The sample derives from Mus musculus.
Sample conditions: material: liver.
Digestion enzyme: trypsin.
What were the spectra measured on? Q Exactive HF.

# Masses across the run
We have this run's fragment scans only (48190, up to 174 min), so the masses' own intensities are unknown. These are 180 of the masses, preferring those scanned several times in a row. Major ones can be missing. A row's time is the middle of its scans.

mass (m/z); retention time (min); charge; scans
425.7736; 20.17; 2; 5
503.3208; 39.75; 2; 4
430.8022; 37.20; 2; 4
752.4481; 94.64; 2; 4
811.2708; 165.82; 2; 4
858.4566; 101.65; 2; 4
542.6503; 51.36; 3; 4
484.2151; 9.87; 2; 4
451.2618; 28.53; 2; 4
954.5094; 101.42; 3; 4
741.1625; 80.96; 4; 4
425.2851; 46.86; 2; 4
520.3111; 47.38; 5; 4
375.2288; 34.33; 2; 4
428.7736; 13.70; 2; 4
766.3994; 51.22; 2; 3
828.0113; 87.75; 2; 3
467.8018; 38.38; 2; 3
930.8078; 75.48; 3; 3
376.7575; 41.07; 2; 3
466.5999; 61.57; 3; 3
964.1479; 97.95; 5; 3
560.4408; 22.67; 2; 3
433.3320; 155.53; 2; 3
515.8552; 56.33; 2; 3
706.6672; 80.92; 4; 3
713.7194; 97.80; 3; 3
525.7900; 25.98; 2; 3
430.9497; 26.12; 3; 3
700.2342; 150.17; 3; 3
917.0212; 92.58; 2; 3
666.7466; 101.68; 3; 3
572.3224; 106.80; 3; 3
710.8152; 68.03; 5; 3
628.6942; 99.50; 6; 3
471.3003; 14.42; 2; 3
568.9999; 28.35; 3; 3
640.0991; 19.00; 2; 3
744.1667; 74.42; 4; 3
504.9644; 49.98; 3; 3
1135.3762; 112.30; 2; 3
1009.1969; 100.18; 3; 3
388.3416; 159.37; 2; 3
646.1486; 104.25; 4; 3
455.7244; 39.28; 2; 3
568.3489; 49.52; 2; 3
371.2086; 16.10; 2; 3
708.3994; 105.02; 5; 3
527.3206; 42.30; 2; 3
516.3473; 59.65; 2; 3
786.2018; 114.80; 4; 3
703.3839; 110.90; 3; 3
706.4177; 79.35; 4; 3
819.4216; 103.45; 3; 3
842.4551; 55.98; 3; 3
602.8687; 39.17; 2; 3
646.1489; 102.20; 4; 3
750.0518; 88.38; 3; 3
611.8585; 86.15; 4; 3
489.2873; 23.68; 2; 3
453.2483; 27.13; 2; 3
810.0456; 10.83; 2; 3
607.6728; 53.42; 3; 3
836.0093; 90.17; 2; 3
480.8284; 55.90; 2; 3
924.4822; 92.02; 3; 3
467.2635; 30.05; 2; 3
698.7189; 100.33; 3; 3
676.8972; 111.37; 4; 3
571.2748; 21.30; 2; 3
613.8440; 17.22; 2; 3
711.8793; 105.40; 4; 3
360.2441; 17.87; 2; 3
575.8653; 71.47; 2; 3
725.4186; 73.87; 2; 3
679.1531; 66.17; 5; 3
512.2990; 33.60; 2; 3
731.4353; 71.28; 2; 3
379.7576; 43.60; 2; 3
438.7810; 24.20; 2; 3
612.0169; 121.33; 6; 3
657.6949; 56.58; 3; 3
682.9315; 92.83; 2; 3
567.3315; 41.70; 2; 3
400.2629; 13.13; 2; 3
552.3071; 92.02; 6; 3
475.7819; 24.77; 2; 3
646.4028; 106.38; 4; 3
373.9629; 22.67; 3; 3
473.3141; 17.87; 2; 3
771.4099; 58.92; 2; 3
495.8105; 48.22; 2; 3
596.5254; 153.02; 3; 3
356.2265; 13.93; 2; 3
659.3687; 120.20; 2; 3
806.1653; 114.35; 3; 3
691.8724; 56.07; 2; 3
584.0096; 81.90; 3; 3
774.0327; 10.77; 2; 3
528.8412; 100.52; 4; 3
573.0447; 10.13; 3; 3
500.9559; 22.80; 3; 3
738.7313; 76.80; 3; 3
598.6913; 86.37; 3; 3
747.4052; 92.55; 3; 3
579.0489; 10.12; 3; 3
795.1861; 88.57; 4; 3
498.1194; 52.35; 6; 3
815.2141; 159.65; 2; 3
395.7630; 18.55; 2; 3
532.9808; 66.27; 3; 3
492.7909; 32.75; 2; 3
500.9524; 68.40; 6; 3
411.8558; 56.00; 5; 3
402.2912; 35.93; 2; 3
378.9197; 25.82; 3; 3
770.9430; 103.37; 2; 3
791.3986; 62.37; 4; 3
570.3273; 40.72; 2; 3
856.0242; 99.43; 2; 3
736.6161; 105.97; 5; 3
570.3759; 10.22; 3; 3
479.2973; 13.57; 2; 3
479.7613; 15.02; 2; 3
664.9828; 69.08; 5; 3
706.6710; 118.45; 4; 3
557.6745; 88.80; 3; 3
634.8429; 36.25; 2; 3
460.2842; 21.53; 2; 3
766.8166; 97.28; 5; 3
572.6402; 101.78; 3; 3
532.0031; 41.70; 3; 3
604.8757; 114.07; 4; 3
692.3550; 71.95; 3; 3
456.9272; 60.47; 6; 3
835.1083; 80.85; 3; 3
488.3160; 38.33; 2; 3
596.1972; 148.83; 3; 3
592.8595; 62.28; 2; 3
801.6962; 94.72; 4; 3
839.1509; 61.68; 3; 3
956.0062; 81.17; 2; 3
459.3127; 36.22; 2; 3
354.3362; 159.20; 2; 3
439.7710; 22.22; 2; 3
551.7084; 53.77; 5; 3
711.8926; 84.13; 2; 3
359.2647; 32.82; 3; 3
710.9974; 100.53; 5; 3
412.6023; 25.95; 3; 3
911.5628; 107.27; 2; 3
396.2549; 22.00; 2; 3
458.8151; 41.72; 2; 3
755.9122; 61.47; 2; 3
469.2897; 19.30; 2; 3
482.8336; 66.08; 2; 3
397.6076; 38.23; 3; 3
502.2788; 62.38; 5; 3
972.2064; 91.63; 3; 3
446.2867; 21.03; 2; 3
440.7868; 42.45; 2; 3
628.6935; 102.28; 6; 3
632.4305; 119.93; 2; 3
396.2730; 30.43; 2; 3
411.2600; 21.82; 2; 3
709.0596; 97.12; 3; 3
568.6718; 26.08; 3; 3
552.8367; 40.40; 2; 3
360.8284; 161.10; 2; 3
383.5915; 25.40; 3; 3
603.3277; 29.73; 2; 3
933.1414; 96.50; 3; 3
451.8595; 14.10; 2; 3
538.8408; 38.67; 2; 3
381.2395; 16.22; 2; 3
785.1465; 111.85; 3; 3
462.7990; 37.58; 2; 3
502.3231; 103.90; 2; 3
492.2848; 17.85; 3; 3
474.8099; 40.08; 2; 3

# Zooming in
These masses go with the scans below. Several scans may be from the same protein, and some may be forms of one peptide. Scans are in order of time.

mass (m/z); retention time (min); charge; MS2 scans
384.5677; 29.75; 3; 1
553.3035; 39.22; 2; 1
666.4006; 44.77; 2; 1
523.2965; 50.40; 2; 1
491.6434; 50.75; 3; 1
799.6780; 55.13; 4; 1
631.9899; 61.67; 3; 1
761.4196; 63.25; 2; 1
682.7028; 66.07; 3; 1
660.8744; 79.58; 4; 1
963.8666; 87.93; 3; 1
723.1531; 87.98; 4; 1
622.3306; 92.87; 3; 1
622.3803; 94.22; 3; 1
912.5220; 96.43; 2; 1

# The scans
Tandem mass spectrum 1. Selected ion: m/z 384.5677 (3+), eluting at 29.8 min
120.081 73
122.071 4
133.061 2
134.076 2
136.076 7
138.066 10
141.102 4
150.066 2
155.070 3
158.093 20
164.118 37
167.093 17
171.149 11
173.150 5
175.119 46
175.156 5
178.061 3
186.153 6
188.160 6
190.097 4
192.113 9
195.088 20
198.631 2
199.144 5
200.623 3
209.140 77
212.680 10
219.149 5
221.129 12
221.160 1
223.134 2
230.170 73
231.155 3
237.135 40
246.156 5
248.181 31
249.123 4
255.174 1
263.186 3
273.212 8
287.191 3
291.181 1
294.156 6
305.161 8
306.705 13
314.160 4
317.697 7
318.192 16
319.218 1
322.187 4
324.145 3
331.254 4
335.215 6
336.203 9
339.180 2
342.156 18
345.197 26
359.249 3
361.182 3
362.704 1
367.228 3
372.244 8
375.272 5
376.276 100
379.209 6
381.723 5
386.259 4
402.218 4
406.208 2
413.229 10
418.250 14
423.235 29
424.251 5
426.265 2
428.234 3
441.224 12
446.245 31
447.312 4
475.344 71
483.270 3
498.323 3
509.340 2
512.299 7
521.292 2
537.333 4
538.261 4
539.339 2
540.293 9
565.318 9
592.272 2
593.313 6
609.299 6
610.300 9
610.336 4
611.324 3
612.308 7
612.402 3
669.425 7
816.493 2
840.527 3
Suggested sequence: HVVFGHVK[TMT6plex] (confident)
Ion assignments: y1 at 376.28 | y2 at 475.34 | y3 at 612.40 | y3 2+ at 306.71 | y4 at 669.43 | y4 2+ at 335.22 | y5 at 816.49 | b2 at 237.14 | b3 at 336.20 | b4 at 483.27 | b5 at 540.29 | b6 2+ at 339.18 | y1-NH3 at 359.25 | b3-H2O at 318.19 | a2 at 209.14 | a5 at 512.30 | internal-GHV at 294.16 | internal-FGH at 342.16 | internal-VFGH at 441.22 | immonium F at 120.08 | cleaved tag at 230.17

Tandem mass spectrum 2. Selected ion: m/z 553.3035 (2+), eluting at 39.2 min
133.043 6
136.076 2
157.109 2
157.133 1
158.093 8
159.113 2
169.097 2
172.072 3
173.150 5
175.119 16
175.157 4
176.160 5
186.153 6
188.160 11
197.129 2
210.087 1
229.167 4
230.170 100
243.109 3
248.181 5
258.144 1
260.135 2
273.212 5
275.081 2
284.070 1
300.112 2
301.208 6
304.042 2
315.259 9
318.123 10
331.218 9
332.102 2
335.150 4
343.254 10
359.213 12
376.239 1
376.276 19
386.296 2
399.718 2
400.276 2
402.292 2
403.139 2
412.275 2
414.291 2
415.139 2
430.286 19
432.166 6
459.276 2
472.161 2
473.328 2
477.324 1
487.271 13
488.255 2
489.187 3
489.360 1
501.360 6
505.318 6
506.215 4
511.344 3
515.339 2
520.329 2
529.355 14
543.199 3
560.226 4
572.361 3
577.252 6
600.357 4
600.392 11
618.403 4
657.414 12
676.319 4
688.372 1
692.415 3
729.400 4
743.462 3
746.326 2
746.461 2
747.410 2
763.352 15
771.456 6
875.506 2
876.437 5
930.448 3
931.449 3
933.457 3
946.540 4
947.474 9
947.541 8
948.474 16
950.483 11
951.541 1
Suggested sequence: [TMT6plex]-LSVAGNC[Carbamidomethyl]R (confident)
Ion assignments: y1 at 175.12 | y2 at 335.15 | y4 at 506.22 | y5 at 577.25 | y6 at 676.32 | y7 at 763.35 | b1 at 343.25 | b2 at 430.29 | b3 at 529.36 | b4 at 600.39 | b5 at 657.41 | b6 at 771.46 | y1-H2O at 157.11 | y1-NH3 at 158.09 | y2-NH3 at 318.12 | y3-NH3 at 432.17 | y4-NH3 at 489.19 | y5-NH3 at 560.23 | y7-NH3 at 746.33 | b2-H2O at 412.28 | b3-H2O at 511.34 | a1 at 315.26 | a2 at 402.29 | a3 at 501.36 | a6 at 743.46 | internal-AGN at 243.11 | internal-SVA at 258.14 | internal-GNC[Carbamidomethyl] at 332.10 | internal-AGNC[Carbamidomethyl] at 403.14 | immonium C(cam) at 133.04 | cleaved tag at 230.17

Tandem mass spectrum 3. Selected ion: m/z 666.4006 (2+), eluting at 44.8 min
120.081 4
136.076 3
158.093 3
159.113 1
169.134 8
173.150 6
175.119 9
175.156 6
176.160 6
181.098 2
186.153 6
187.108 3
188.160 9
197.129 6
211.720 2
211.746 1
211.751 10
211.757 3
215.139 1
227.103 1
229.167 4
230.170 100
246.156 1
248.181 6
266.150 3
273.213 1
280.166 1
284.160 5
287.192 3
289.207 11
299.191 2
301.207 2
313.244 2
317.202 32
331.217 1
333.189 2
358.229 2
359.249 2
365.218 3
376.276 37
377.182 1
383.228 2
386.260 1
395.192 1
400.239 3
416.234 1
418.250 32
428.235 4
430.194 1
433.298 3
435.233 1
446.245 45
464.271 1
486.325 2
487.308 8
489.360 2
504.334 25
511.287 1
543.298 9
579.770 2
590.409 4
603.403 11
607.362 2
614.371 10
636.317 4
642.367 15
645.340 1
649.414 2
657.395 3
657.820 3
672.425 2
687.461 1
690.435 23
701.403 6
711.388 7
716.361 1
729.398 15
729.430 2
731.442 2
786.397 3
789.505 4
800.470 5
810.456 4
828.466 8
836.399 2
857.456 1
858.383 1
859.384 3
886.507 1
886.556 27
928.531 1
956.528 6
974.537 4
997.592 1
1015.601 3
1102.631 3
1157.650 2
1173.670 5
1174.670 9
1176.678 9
Suggested sequence: [TMT6plex]-SEPVSVQK[TMT6plex] (confident)
Ion assignments: y1 at 376.28 | y2 at 504.33 | y3 at 603.40 | y4 at 690.44 | y5 at 789.51 | y6 at 886.56 | y7 at 1015.60 | b1 at 317.20 | b2 at 446.25 | b3 at 543.30 | b4 at 642.37 | b5 at 729.40 | b6 at 828.47 | b7 at 956.53 | y1-NH3 at 359.25 | y2-H2O at 486.33 | y2-NH3 at 487.31 | y4-H2O at 672.43 | y7-H2O at 997.59 | b2-H2O at 428.24 | b5-H2O at 711.39 | b6-H2O at 810.46 | a1 at 289.21 | a2 at 418.25 | a4 at 614.37 | a5 at 701.40 | a6 at 800.47 | a7 at 928.53 | p-H2O 2+ at 657.40 | internal-VS-CO at 159.11 | internal-PV-CO at 169.13 | internal-VS at 187.11 | internal-PV at 197.13 | internal-EP at 227.10 | internal-PVS-H2O at 266.15 | internal-PVS at 284.16 | internal-PVSV at 383.23 | internal-PVSVQ at 511.29 | cleaved tag at 230.17

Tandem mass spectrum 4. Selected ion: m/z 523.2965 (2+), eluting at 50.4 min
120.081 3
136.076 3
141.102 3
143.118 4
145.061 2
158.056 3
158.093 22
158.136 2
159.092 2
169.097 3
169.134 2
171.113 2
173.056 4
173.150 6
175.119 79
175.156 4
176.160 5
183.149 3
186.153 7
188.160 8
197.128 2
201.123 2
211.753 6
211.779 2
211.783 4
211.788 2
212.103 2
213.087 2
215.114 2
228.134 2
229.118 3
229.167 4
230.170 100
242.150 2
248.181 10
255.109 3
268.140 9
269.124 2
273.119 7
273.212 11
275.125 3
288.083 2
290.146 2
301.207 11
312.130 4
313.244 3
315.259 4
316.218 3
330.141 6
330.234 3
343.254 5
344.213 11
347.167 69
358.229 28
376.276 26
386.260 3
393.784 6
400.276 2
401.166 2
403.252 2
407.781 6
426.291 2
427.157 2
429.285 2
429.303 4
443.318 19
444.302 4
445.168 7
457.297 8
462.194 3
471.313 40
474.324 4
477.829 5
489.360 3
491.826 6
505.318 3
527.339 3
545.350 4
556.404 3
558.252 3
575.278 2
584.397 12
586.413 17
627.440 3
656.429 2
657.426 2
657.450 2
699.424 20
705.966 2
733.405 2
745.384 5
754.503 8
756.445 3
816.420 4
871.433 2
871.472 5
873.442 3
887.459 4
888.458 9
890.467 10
Suggested sequence: [TMT6plex]-AGLLDGDR (confident)
Ion assignments: y1 at 175.12 | y2 at 290.15 | y3 at 347.17 | y4 at 462.19 | y5 at 575.28 | y7 at 745.38 | b1 at 301.21 | b2 at 358.23 | b3 at 471.31 | b4 at 584.40 | b5 at 699.42 | b6 at 756.45 | b7 at 871.47 | y1-NH3 at 158.09 | y2-NH3 at 273.12 | y3-NH3 at 330.14 | y4-NH3 at 445.17 | y5-NH3 at 558.25 | a1 at 273.21 | a2 at 330.23 | a3 at 443.32 | a4 at 556.40 | internal-GL-CO at 143.12 | internal-DG-CO at 145.06 | internal-GL at 171.11 | internal-DG at 173.06 | internal-LD-CO at 201.12 | internal-LD at 229.12 | internal-DGD at 288.08 | internal-LDGD at 401.17 | cleaved tag at 230.17

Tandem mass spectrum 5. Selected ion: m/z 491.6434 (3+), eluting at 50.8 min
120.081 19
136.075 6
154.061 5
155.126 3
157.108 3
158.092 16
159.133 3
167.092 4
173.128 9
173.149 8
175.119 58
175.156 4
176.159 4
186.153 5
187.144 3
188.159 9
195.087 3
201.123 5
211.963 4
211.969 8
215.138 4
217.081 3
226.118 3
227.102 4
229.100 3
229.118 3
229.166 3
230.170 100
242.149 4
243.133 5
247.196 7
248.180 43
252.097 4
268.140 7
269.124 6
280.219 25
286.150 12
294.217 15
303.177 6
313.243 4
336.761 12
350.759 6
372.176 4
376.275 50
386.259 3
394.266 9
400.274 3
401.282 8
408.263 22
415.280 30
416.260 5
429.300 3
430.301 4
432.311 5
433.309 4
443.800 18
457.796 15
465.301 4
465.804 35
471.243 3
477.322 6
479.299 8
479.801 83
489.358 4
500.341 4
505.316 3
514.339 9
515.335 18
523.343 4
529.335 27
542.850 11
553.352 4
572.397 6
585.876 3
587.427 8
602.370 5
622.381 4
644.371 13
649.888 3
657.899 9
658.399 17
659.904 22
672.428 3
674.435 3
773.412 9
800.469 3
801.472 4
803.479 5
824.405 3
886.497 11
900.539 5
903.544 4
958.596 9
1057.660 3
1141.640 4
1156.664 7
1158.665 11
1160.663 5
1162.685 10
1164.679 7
Suggested sequence: [TMT6plex]-K[TMT6plex]IEEVIQR (confident)
Ion assignments: y1 at 175.12 | y2 at 303.18 | y3 at 416.26 | y5 at 644.37 | y6 at 773.41 | y7 at 886.50 | b1 at 587.43 | b1 2+ at 294.22 | b2 2+ at 350.76 | b3 2+ at 415.28 | b4 at 958.60 | b4 2+ at 479.80 | b5 at 1057.66 | b5 2+ at 529.34 | b6 2+ at 585.88 | y1-H2O at 157.11 | y1-NH3 at 158.09 | y2-NH3 at 286.15 | internal-IEE at 372.18 | internal-IEEV at 471.24 | cleaved tag at 230.17

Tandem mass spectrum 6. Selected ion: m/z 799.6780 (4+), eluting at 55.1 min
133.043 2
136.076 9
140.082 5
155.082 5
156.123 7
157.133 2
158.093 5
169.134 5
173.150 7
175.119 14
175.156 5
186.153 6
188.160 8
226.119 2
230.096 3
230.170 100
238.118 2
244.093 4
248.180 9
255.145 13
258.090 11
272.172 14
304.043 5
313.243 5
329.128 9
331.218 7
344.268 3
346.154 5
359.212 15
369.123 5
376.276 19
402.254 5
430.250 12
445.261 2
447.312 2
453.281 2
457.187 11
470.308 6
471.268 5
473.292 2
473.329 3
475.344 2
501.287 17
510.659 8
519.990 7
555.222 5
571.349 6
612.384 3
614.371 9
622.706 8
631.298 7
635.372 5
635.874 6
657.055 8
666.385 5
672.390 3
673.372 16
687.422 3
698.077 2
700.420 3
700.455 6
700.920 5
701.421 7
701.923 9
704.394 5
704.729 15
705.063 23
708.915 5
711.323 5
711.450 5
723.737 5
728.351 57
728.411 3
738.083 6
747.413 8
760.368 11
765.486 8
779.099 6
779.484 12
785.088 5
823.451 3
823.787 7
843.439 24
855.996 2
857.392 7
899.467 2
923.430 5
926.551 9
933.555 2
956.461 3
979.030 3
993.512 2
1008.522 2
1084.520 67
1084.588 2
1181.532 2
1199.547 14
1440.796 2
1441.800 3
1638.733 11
Suggested sequence: [TMT6plex]-EAALNDK[TMT6plex]K[TMT6plex]PGPGMN[Deamidated]GAVEPC[Carbamidomethyl]AQPR (confident)
Ion assignments: y1 at 175.12 | y2 at 272.17 | y4 at 471.27 | y5 at 631.30 | y6 at 728.35 | y7 at 857.39 | y8 at 956.46 | y10 at 1084.52 | y11 at 1199.55 | y16 at 1638.73 | y18 3+ at 785.09 | b1 at 359.21 | b2 at 430.25 | b3 at 501.29 | b4 at 614.37 | b5 at 728.41 | b6 at 843.44 | b8 2+ at 779.48 | b8 3+ at 519.99 | b10 3+ at 571.35 | b12 2+ at 933.56 | b12 3+ at 622.71 | b13 3+ at 666.39 | b14 3+ at 704.73 | b15 3+ at 723.74 | b16 3+ at 747.41 | b18 3+ at 823.45 | y1-NH3 at 158.09 | y2-NH3 at 255.15 | y6-NH3 at 711.32 | y11-H2O at 1181.53 | a1 at 331.22 | a2 at 402.25 | a3 at 473.29 | a5 at 700.42 | internal-PG at 155.08 | internal-QP at 226.12 | internal-PC[Carbamidomethyl]-CO at 230.10 | internal-N[Deamidated]GA at 244.09 | internal-PC[Carbamidomethyl] at 258.09 | internal-PC[Carbamidomethyl]A at 329.13 | internal-PC[Carbamidomethyl]AQ at 457.19 | internal-PGPGMN[Deamidated] at 555.22 | immonium C(cam) at 133.04 | cleaved tag at 230.17 | b14 3+ iso1 at 705.06

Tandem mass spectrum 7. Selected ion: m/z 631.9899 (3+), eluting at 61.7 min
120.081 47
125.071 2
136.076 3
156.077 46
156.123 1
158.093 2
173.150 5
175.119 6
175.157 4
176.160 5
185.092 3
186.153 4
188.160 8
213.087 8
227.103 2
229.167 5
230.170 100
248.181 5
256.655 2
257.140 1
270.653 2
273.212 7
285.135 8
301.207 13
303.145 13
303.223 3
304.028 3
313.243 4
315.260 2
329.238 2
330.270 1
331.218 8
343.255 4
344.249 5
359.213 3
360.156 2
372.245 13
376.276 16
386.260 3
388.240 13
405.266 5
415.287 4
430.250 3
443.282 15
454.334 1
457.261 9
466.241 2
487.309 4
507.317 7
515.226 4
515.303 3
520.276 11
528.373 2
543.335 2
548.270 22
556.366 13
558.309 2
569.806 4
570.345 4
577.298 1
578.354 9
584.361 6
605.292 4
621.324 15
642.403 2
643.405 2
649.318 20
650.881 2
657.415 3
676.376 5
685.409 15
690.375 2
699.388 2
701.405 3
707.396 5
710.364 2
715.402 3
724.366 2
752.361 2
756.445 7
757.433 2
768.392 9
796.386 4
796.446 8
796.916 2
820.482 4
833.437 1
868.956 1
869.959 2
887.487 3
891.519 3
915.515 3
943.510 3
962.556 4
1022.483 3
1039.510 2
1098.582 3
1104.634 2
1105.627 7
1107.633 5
Suggested sequence: [TMT6plex]-TGC[Carbamidomethyl]TFPEK[TMT6plex]PDFH (confident)
Ion assignments: y1 at 156.08 | y2 at 303.15 | y4 at 515.23 | y7 at 1098.58 | b1 at 331.22 | b2 at 388.24 | b3 at 548.27 | b4 at 649.32 | b5 at 796.39 | b7 at 1022.48 | b8 2+ at 690.38 | y2-H2O at 285.14 | a1 at 303.22 | a3 at 520.28 | a4 at 621.32 | a5 at 768.39 | internal-PDF at 360.16 | internal-K[TMT6plex]PD at 570.35 | internal-PEK[TMT6plex] at 584.36 | internal-EK[TMT6plex]PD at 699.39 | internal-PEK[TMT6plex]PD at 796.45 | internal-PEK[TMT6plex]PDF at 943.51 | immonium F at 120.08 | cleaved tag at 230.17
Likely also present: [TMT6plex]-AAALEAMK[TMT6plex], 2+, precursor 631.88. Ions: b2 at 372.25 | y1 at 376.28 | b3 at 443.28 | y2 at 507.32 | b4 at 556.37 | y3 at 578.35 | b5 at 685.41 | y4 at 707.40 | b6 at 756.45 | y5 at 820.48 | b7 at 887.49 | y6 at 891.52 | y7 at 962.56

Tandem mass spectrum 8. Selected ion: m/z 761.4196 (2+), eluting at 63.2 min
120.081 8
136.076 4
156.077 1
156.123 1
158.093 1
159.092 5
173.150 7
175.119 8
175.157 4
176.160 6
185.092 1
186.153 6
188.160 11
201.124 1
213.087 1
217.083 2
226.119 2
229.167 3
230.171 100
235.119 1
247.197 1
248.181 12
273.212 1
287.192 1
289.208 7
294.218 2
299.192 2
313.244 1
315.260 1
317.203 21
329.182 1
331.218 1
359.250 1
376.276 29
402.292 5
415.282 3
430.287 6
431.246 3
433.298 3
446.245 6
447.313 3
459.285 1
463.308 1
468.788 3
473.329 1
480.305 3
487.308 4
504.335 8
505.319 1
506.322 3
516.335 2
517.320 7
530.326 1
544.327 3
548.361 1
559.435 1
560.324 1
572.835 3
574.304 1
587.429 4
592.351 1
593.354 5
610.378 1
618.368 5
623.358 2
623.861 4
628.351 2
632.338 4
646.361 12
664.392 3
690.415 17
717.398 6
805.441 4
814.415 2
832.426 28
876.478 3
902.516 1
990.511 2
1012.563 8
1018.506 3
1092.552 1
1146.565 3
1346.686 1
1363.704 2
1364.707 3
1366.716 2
Suggested sequence: [TMT6plex]-SLSEADWQK[TMT6plex] (confident)
Ion assignments: y1 at 376.28 | y2 at 504.34 | y3 at 690.42 | y4 at 805.44 | y5 at 876.48 | y7 at 1092.55 | b1 at 317.20 | b2 at 430.29 | b3 at 517.32 | b4 at 646.36 | b5 at 717.40 | b6 at 832.43 | b7 at 1018.51 | b8 at 1146.57 | y1-NH3 at 359.25 | y2-NH3 at 487.31 | b4-H2O at 628.35 | b6-H2O at 814.42 | a1 at 289.21 | a2 at 402.29 | a4 at 618.37 | a7 at 990.51 | immonium W at 159.09 | cleaved tag at 230.17

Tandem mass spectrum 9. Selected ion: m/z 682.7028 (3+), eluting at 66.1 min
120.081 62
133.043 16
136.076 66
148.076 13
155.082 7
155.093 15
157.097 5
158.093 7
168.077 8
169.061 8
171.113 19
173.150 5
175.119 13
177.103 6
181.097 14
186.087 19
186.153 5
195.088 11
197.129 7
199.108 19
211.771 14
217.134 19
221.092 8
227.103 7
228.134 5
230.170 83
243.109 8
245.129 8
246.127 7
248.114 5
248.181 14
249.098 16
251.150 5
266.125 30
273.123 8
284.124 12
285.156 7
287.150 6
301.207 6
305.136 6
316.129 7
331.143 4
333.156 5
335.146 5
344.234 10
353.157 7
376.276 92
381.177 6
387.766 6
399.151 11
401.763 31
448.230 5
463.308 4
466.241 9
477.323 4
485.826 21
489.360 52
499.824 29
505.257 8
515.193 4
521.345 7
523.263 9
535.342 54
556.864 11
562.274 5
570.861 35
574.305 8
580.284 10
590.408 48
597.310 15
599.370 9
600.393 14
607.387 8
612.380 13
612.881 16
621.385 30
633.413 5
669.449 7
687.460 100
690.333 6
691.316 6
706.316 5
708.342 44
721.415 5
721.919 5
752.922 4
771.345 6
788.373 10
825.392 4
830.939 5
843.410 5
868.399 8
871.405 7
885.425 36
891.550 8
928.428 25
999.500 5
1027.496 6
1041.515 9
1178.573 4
Suggested sequence: HQSLGGQYGVQGFPTIK[TMT6plex] (confident)
Ion assignments: y1 at 376.28 | y2 at 489.36 | y3 at 590.41 | y4 at 687.46 | y4 2+ at 344.23 | y6 at 891.55 | b2 at 266.13 | b3 at 353.16 | b4 at 466.24 | b5 at 523.26 | b6 at 580.28 | b7 at 708.34 | b8 at 871.41 | b9 at 928.43 | b10 at 1027.50 | y4-H2O at 669.45 | b2-H2O at 248.11 | b2-NH3 at 249.10 | b3-H2O at 335.15 | b3-H2O 2+ at 168.08 | b4-H2O at 448.23 | b5-H2O at 505.26 | b6-H2O at 562.27 | b7-H2O at 690.33 | b7-NH3 at 691.32 | a8 at 843.41 | a10 at 999.50 | internal-GV at 157.10 | internal-GQ-CO at 158.09 | internal-LG at 171.11 | internal-PT-H2O at 181.10 | internal-GQ at 186.09 | internal-PT at 199.11 | internal-FP-CO at 217.13 | internal-YG at 221.09 | internal-VQ at 228.13 | internal-GGQ at 243.11 | internal-FP at 245.13 | internal-GVQ at 285.16 | internal-QGF at 333.16 | immonium F at 120.08 | immonium Y at 136.08 | cleaved tag at 230.17

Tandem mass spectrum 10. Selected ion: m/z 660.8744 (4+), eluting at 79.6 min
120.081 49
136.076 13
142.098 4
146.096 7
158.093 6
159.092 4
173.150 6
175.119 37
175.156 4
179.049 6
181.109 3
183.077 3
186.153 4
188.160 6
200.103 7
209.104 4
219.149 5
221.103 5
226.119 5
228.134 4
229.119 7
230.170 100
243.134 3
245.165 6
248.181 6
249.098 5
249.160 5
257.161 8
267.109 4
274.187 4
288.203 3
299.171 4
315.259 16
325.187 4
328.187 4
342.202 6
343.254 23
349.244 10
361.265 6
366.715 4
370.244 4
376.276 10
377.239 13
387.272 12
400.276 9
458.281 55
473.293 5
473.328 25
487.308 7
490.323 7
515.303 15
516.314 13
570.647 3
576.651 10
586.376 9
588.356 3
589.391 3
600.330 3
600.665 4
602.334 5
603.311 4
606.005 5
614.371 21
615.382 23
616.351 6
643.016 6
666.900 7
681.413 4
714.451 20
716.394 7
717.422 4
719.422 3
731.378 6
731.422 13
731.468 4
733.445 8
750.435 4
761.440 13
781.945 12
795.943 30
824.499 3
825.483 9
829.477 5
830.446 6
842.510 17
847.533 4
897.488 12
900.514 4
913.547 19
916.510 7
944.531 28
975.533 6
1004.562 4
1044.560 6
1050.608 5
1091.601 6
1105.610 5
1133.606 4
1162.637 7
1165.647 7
Suggested sequence: [TMT6plex]-IN[Deamidated]GVFVDK[TMT6plex]EEHAQVVELVR (confident)
Ion assignments: y1 at 175.12 | y2 at 274.19 | y3 at 387.27 | y4 at 516.31 | y5 at 615.38 | y6 at 714.45 | y7 at 842.51 | y8 at 913.55 | y9 at 1050.61 | b1 at 343.25 | b2 at 458.28 | b3 at 515.30 | b4 at 614.37 | b5 at 761.44 | b7 at 975.53 | b8 2+ at 666.90 | b9 2+ at 731.42 | b10 2+ at 795.94 | b11 3+ at 576.65 | b12 3+ at 600.33 | b13 3+ at 643.02 | y1-NH3 at 158.09 | y2-NH3 at 257.16 | y3-NH3 at 370.24 | y7-H2O at 824.50 | y7-NH3 at 825.48 | a1 at 315.26 | a3 at 487.31 | a4 at 586.38 | a5 at 733.45 | internal-HA-CO at 181.11 | internal-AQ at 200.10 | internal-HA at 209.10 | internal-QV at 228.13 | internal-VE at 229.12 | internal-EL at 243.13 | internal-EH-H2O at 249.10 | internal-EH at 267.11 | internal-AQV at 299.17 | internal-VVE at 328.19 | internal-VEL at 342.20 | internal-DK[TMT6plex] at 473.29 | internal-DK[TMT6plex]E at 602.33 | internal-K[TMT6plex]EE at 616.35 | internal-DK[TMT6plex]EE at 731.38 | immonium F at 120.08 | cleaved tag at 230.17 | b12 3+ iso1 at 600.67

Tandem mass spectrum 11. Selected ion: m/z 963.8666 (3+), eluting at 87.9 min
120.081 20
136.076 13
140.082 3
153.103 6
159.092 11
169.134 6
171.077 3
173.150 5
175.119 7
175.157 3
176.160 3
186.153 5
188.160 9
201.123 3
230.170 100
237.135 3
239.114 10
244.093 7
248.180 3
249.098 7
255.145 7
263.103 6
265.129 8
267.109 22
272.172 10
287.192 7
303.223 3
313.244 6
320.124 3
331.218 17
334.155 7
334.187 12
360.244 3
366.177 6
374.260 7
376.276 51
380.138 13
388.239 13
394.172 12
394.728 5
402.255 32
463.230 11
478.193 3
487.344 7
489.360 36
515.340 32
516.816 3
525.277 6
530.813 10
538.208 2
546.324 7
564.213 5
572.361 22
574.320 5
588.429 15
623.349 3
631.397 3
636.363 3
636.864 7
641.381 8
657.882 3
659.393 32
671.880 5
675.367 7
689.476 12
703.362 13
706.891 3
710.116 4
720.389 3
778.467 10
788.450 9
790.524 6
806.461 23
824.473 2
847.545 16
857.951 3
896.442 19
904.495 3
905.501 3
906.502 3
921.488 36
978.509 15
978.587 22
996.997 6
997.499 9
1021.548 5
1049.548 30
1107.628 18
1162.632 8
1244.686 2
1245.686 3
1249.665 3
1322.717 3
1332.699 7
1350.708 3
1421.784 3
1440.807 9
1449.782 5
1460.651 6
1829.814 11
Suggested sequence: [TMT6plex]-TAIGSFN[Deamidated]GALSTVPVHEMGTTVIK[TMT6plex] (confident)
Ion assignments: y1 at 376.28 | y2 at 489.36 | y3 at 588.43 | y4 at 689.48 | y5 at 790.52 | y6 at 847.55 | y7 at 978.59 | y8 at 1107.63 | y9 at 1244.69 | y11 at 1440.81 | b1 at 331.22 | b2 at 402.26 | b3 at 515.34 | b4 at 572.36 | b5 at 659.39 | b6 at 806.46 | b7 at 921.49 | b8 at 978.51 | b9 at 1049.55 | b10 at 1162.63 | b11 at 1249.67 | b12 at 1350.71 | b13 at 1449.78 | b5-H2O at 641.38 | b6-H2O at 788.45 | b12-H2O at 1332.70 | a1 at 303.22 | a2 at 374.26 | a3 at 487.34 | a5 at 631.40 | a6 at 778.47 | a9 at 1021.55 | a12 at 1322.72 | a13 at 1421.78 | internal-LS at 201.12 | internal-VH at 237.14 | internal-HE-CO at 239.11 | internal-N[Deamidated]GA at 244.09 | internal-HE-H2O at 249.10 | internal-FN[Deamidated] at 263.10 | internal-HE at 267.11 | internal-FN[Deamidated]G at 320.12 | internal-PVH at 334.19 | internal-VHE at 366.18 | internal-PVHE at 463.23 | immonium F at 120.08 | cleaved tag at 230.17 | y9 iso1 at 1245.69

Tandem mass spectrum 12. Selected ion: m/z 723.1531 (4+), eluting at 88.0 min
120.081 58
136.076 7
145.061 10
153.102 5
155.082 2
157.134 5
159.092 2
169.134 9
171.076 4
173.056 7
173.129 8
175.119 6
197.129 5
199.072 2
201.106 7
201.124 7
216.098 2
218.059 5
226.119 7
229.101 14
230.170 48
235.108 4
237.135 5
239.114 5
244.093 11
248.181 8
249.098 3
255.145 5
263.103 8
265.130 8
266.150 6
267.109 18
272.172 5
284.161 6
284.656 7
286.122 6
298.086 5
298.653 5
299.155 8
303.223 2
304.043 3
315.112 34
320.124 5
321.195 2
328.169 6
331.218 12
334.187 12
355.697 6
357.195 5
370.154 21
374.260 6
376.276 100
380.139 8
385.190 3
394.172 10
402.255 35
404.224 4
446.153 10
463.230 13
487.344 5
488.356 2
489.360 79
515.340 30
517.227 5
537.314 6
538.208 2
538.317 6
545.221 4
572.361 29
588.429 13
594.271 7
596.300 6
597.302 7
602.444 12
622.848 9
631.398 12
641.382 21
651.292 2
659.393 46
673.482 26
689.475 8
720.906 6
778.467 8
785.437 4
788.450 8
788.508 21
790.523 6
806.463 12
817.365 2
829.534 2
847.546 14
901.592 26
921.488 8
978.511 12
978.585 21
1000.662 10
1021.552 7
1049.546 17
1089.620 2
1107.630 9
The same neutral mass as scan 11, at another charge and at about the same time. The peaks in common include that scan's y1, y2, y3, y4, y5, y6, y7 and y8.
Suggested sequence: [TMT6plex]-TAIGSFN[Deamidated]GALSTVPVHEMGTTVIK[TMT6plex] (confident)
Ion assignments: y1 at 376.28 | y2 at 489.36 | y3 at 588.43 | y4 at 689.48 | y5 at 790.52 | y6 at 847.55 | y7 at 978.59 | y8 at 1107.63 | y9 2+ at 622.85 | y11 2+ at 720.91 | b1 at 331.22 | b2 at 402.26 | b3 at 515.34 | b4 at 572.36 | b5 at 659.39 | b6 at 806.46 | b7 at 921.49 | b8 at 978.51 | b9 at 1049.55 | y6-H2O at 829.53 | y8-H2O at 1089.62 | b5-H2O at 641.38 | b6-H2O at 788.45 | a1 at 303.22 | a2 at 374.26 | a3 at 487.34 | a5 at 631.40 | a6 at 778.47 | a9 at 1021.55 | internal-GS at 145.06 | internal-VP-CO at 169.13 | internal-N[Deamidated]G at 173.06 | internal-LS-CO at 173.13 | internal-VP at 197.13 | internal-LS at 201.12 | internal-SF at 235.11 | internal-VH at 237.14 | internal-HE-CO at 239.11 | internal-N[Deamidated]GA at 244.09 | internal-HE-H2O at 249.10 | internal-FN[Deamidated] at 263.10 | internal-HE at 267.11 | internal-FN[Deamidated]G at 320.12 | internal-PVH at 334.19 | internal-PVHE at 463.23 | internal-PVHEM at 594.27 | internal-PVHEMG at 651.29 | immonium F at 120.08 | cleaved tag at 230.17

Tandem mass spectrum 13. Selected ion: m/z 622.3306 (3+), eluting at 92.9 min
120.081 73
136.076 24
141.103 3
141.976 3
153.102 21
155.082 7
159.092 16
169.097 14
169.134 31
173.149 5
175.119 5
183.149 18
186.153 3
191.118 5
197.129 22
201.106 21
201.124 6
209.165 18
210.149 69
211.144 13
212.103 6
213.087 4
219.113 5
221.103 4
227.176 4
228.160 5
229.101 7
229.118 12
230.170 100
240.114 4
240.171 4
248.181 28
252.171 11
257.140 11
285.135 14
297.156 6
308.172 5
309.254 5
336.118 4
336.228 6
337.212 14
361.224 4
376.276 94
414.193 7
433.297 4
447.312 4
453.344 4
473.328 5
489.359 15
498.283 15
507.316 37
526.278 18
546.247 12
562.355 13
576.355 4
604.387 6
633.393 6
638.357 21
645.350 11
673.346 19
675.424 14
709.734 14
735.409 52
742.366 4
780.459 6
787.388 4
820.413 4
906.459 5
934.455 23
Suggested sequence: FAGLHFFNPVPMMK[TMT6plex] (confident)
Ion assignments: y1 at 376.28 | y2 at 507.32 | y3 at 638.36 | y4 at 735.41 | b2 at 219.11 | b5 at 526.28 | b6 at 673.35 | b7 at 820.41 | b8 at 934.46 | a2 at 191.12 | a5 at 498.28 | a6 at 645.35 | a8 at 906.46 | internal-GLH at 308.17 | internal-HFFN at 546.25 | immonium F at 120.08 | cleaved tag at 230.17

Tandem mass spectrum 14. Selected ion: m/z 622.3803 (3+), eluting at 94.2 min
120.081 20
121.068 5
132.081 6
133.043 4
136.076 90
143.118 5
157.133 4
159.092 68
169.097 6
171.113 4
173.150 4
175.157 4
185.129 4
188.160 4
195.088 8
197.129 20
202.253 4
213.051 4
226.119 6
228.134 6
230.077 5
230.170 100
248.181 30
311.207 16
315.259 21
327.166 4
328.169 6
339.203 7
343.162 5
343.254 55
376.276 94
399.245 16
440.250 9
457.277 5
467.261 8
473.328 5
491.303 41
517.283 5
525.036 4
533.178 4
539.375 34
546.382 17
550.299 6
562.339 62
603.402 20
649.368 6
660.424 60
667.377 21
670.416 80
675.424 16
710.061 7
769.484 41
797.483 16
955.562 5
Suggested sequence: [TMT6plex]-LPVMVWIHGGGLK[TMT6plex] (confident)
Ion assignments: y1 at 376.28 | y3 at 546.38 | y4 at 603.40 | y5 at 660.42 | y6 at 797.48 | y6 2+ at 399.25 | b1 at 343.25 | b3 at 539.38 | b4 at 670.42 | b5 at 769.48 | b6 at 955.56 | a1 at 315.26 | internal-GL-CO at 143.12 | internal-GL at 171.11 | internal-HG at 195.09 | internal-PV at 197.13 | internal-GGL at 228.13 | internal-PVM at 328.17 | immonium W at 159.09 | cleaved tag at 230.17

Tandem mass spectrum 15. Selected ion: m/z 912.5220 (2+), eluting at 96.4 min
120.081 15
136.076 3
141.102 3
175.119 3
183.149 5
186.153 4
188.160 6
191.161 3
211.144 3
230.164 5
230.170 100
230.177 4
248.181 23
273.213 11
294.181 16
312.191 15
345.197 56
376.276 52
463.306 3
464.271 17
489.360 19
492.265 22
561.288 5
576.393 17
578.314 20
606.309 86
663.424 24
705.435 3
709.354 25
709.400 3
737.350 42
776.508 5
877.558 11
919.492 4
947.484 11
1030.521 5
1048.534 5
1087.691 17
Suggested sequence: [TMT6plex]-DFNMPLTISSLK[TMT6plex] (confident)
Ion assignments: y1 at 376.28 | y2 at 489.36 | y3 at 576.39 | y4 at 663.42 | y5 at 776.51 | y6 at 877.56 | y8 at 1087.69 | b1 at 345.20 | b2 at 492.27 | b3 at 606.31 | b4 at 737.35 | b6 at 947.48 | b7 at 1048.53 | b7-H2O at 1030.52 | a2 at 464.27 | a3 at 578.31 | a4 at 709.35 | a6 at 919.49 | internal-PL-CO at 183.15 | internal-PL at 211.14 | internal-PLT-H2O at 294.18 | internal-PLT at 312.19 | immonium F at 120.08 | cleaved tag at 230.17

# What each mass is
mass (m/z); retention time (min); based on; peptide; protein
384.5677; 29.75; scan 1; HVVFGHVK[TMT6plex]; Ppif
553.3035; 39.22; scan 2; [TMT6plex]-LSVAGNC[Carbamidomethyl]R; Ndufs1
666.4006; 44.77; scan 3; [TMT6plex]-SEPVSVQK[TMT6plex]; Pdlim5
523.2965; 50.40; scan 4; [TMT6plex]-AGLLDGDR; Pdzk1
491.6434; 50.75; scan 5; [TMT6plex]-K[TMT6plex]IEEVIQR; Aldh1b1
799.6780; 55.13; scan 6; [TMT6plex]-EAALNDK[TMT6plex]K[TMT6plex]PGPGMN[Deamidated]GAVEPC[Carbamidomethyl]AQPR; Pdzk1
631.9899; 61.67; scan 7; [TMT6plex]-TGC[Carbamidomethyl]TFPEK[TMT6plex]PDFH; Adk
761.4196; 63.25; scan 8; [TMT6plex]-SLSEADWQK[TMT6plex]; Msrb2
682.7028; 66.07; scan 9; HQSLGGQYGVQGFPTIK[TMT6plex]; Pdia6
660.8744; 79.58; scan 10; [TMT6plex]-IN[Deamidated]GVFVDK[TMT6plex]EEHAQVVELVR; Pdzk1
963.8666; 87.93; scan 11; [TMT6plex]-TAIGSFN[Deamidated]GALSTVPVHEMGTTVIK[TMT6plex]; Acat2
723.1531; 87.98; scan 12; [TMT6plex]-TAIGSFN[Deamidated]GALSTVPVHEMGTTVIK[TMT6plex]; Acat2
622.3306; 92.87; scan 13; FAGLHFFNPVPMMK[TMT6plex]; Hadh
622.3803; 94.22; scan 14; [TMT6plex]-LPVMVWIHGGGLK[TMT6plex]; Ces1f
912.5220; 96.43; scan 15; [TMT6plex]-DFNMPLTISSLK[TMT6plex]; Pdlim5

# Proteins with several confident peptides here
- Scans 3 and 15: 2 peptides of PDZ and LIM domain protein 5 (Pdlim5, Q8CI51). These scans cover residues 23-34 and 90-97 of its 591 residues.
- Scans 4, 6 and 10: 3 peptides of Na(+)/H(+) exchange regulatory cofactor NHE-RF3 (Pdzk1, Q9JIL4). These scans cover residues 47-54, 58-76 and 111-134 of its 519 residues.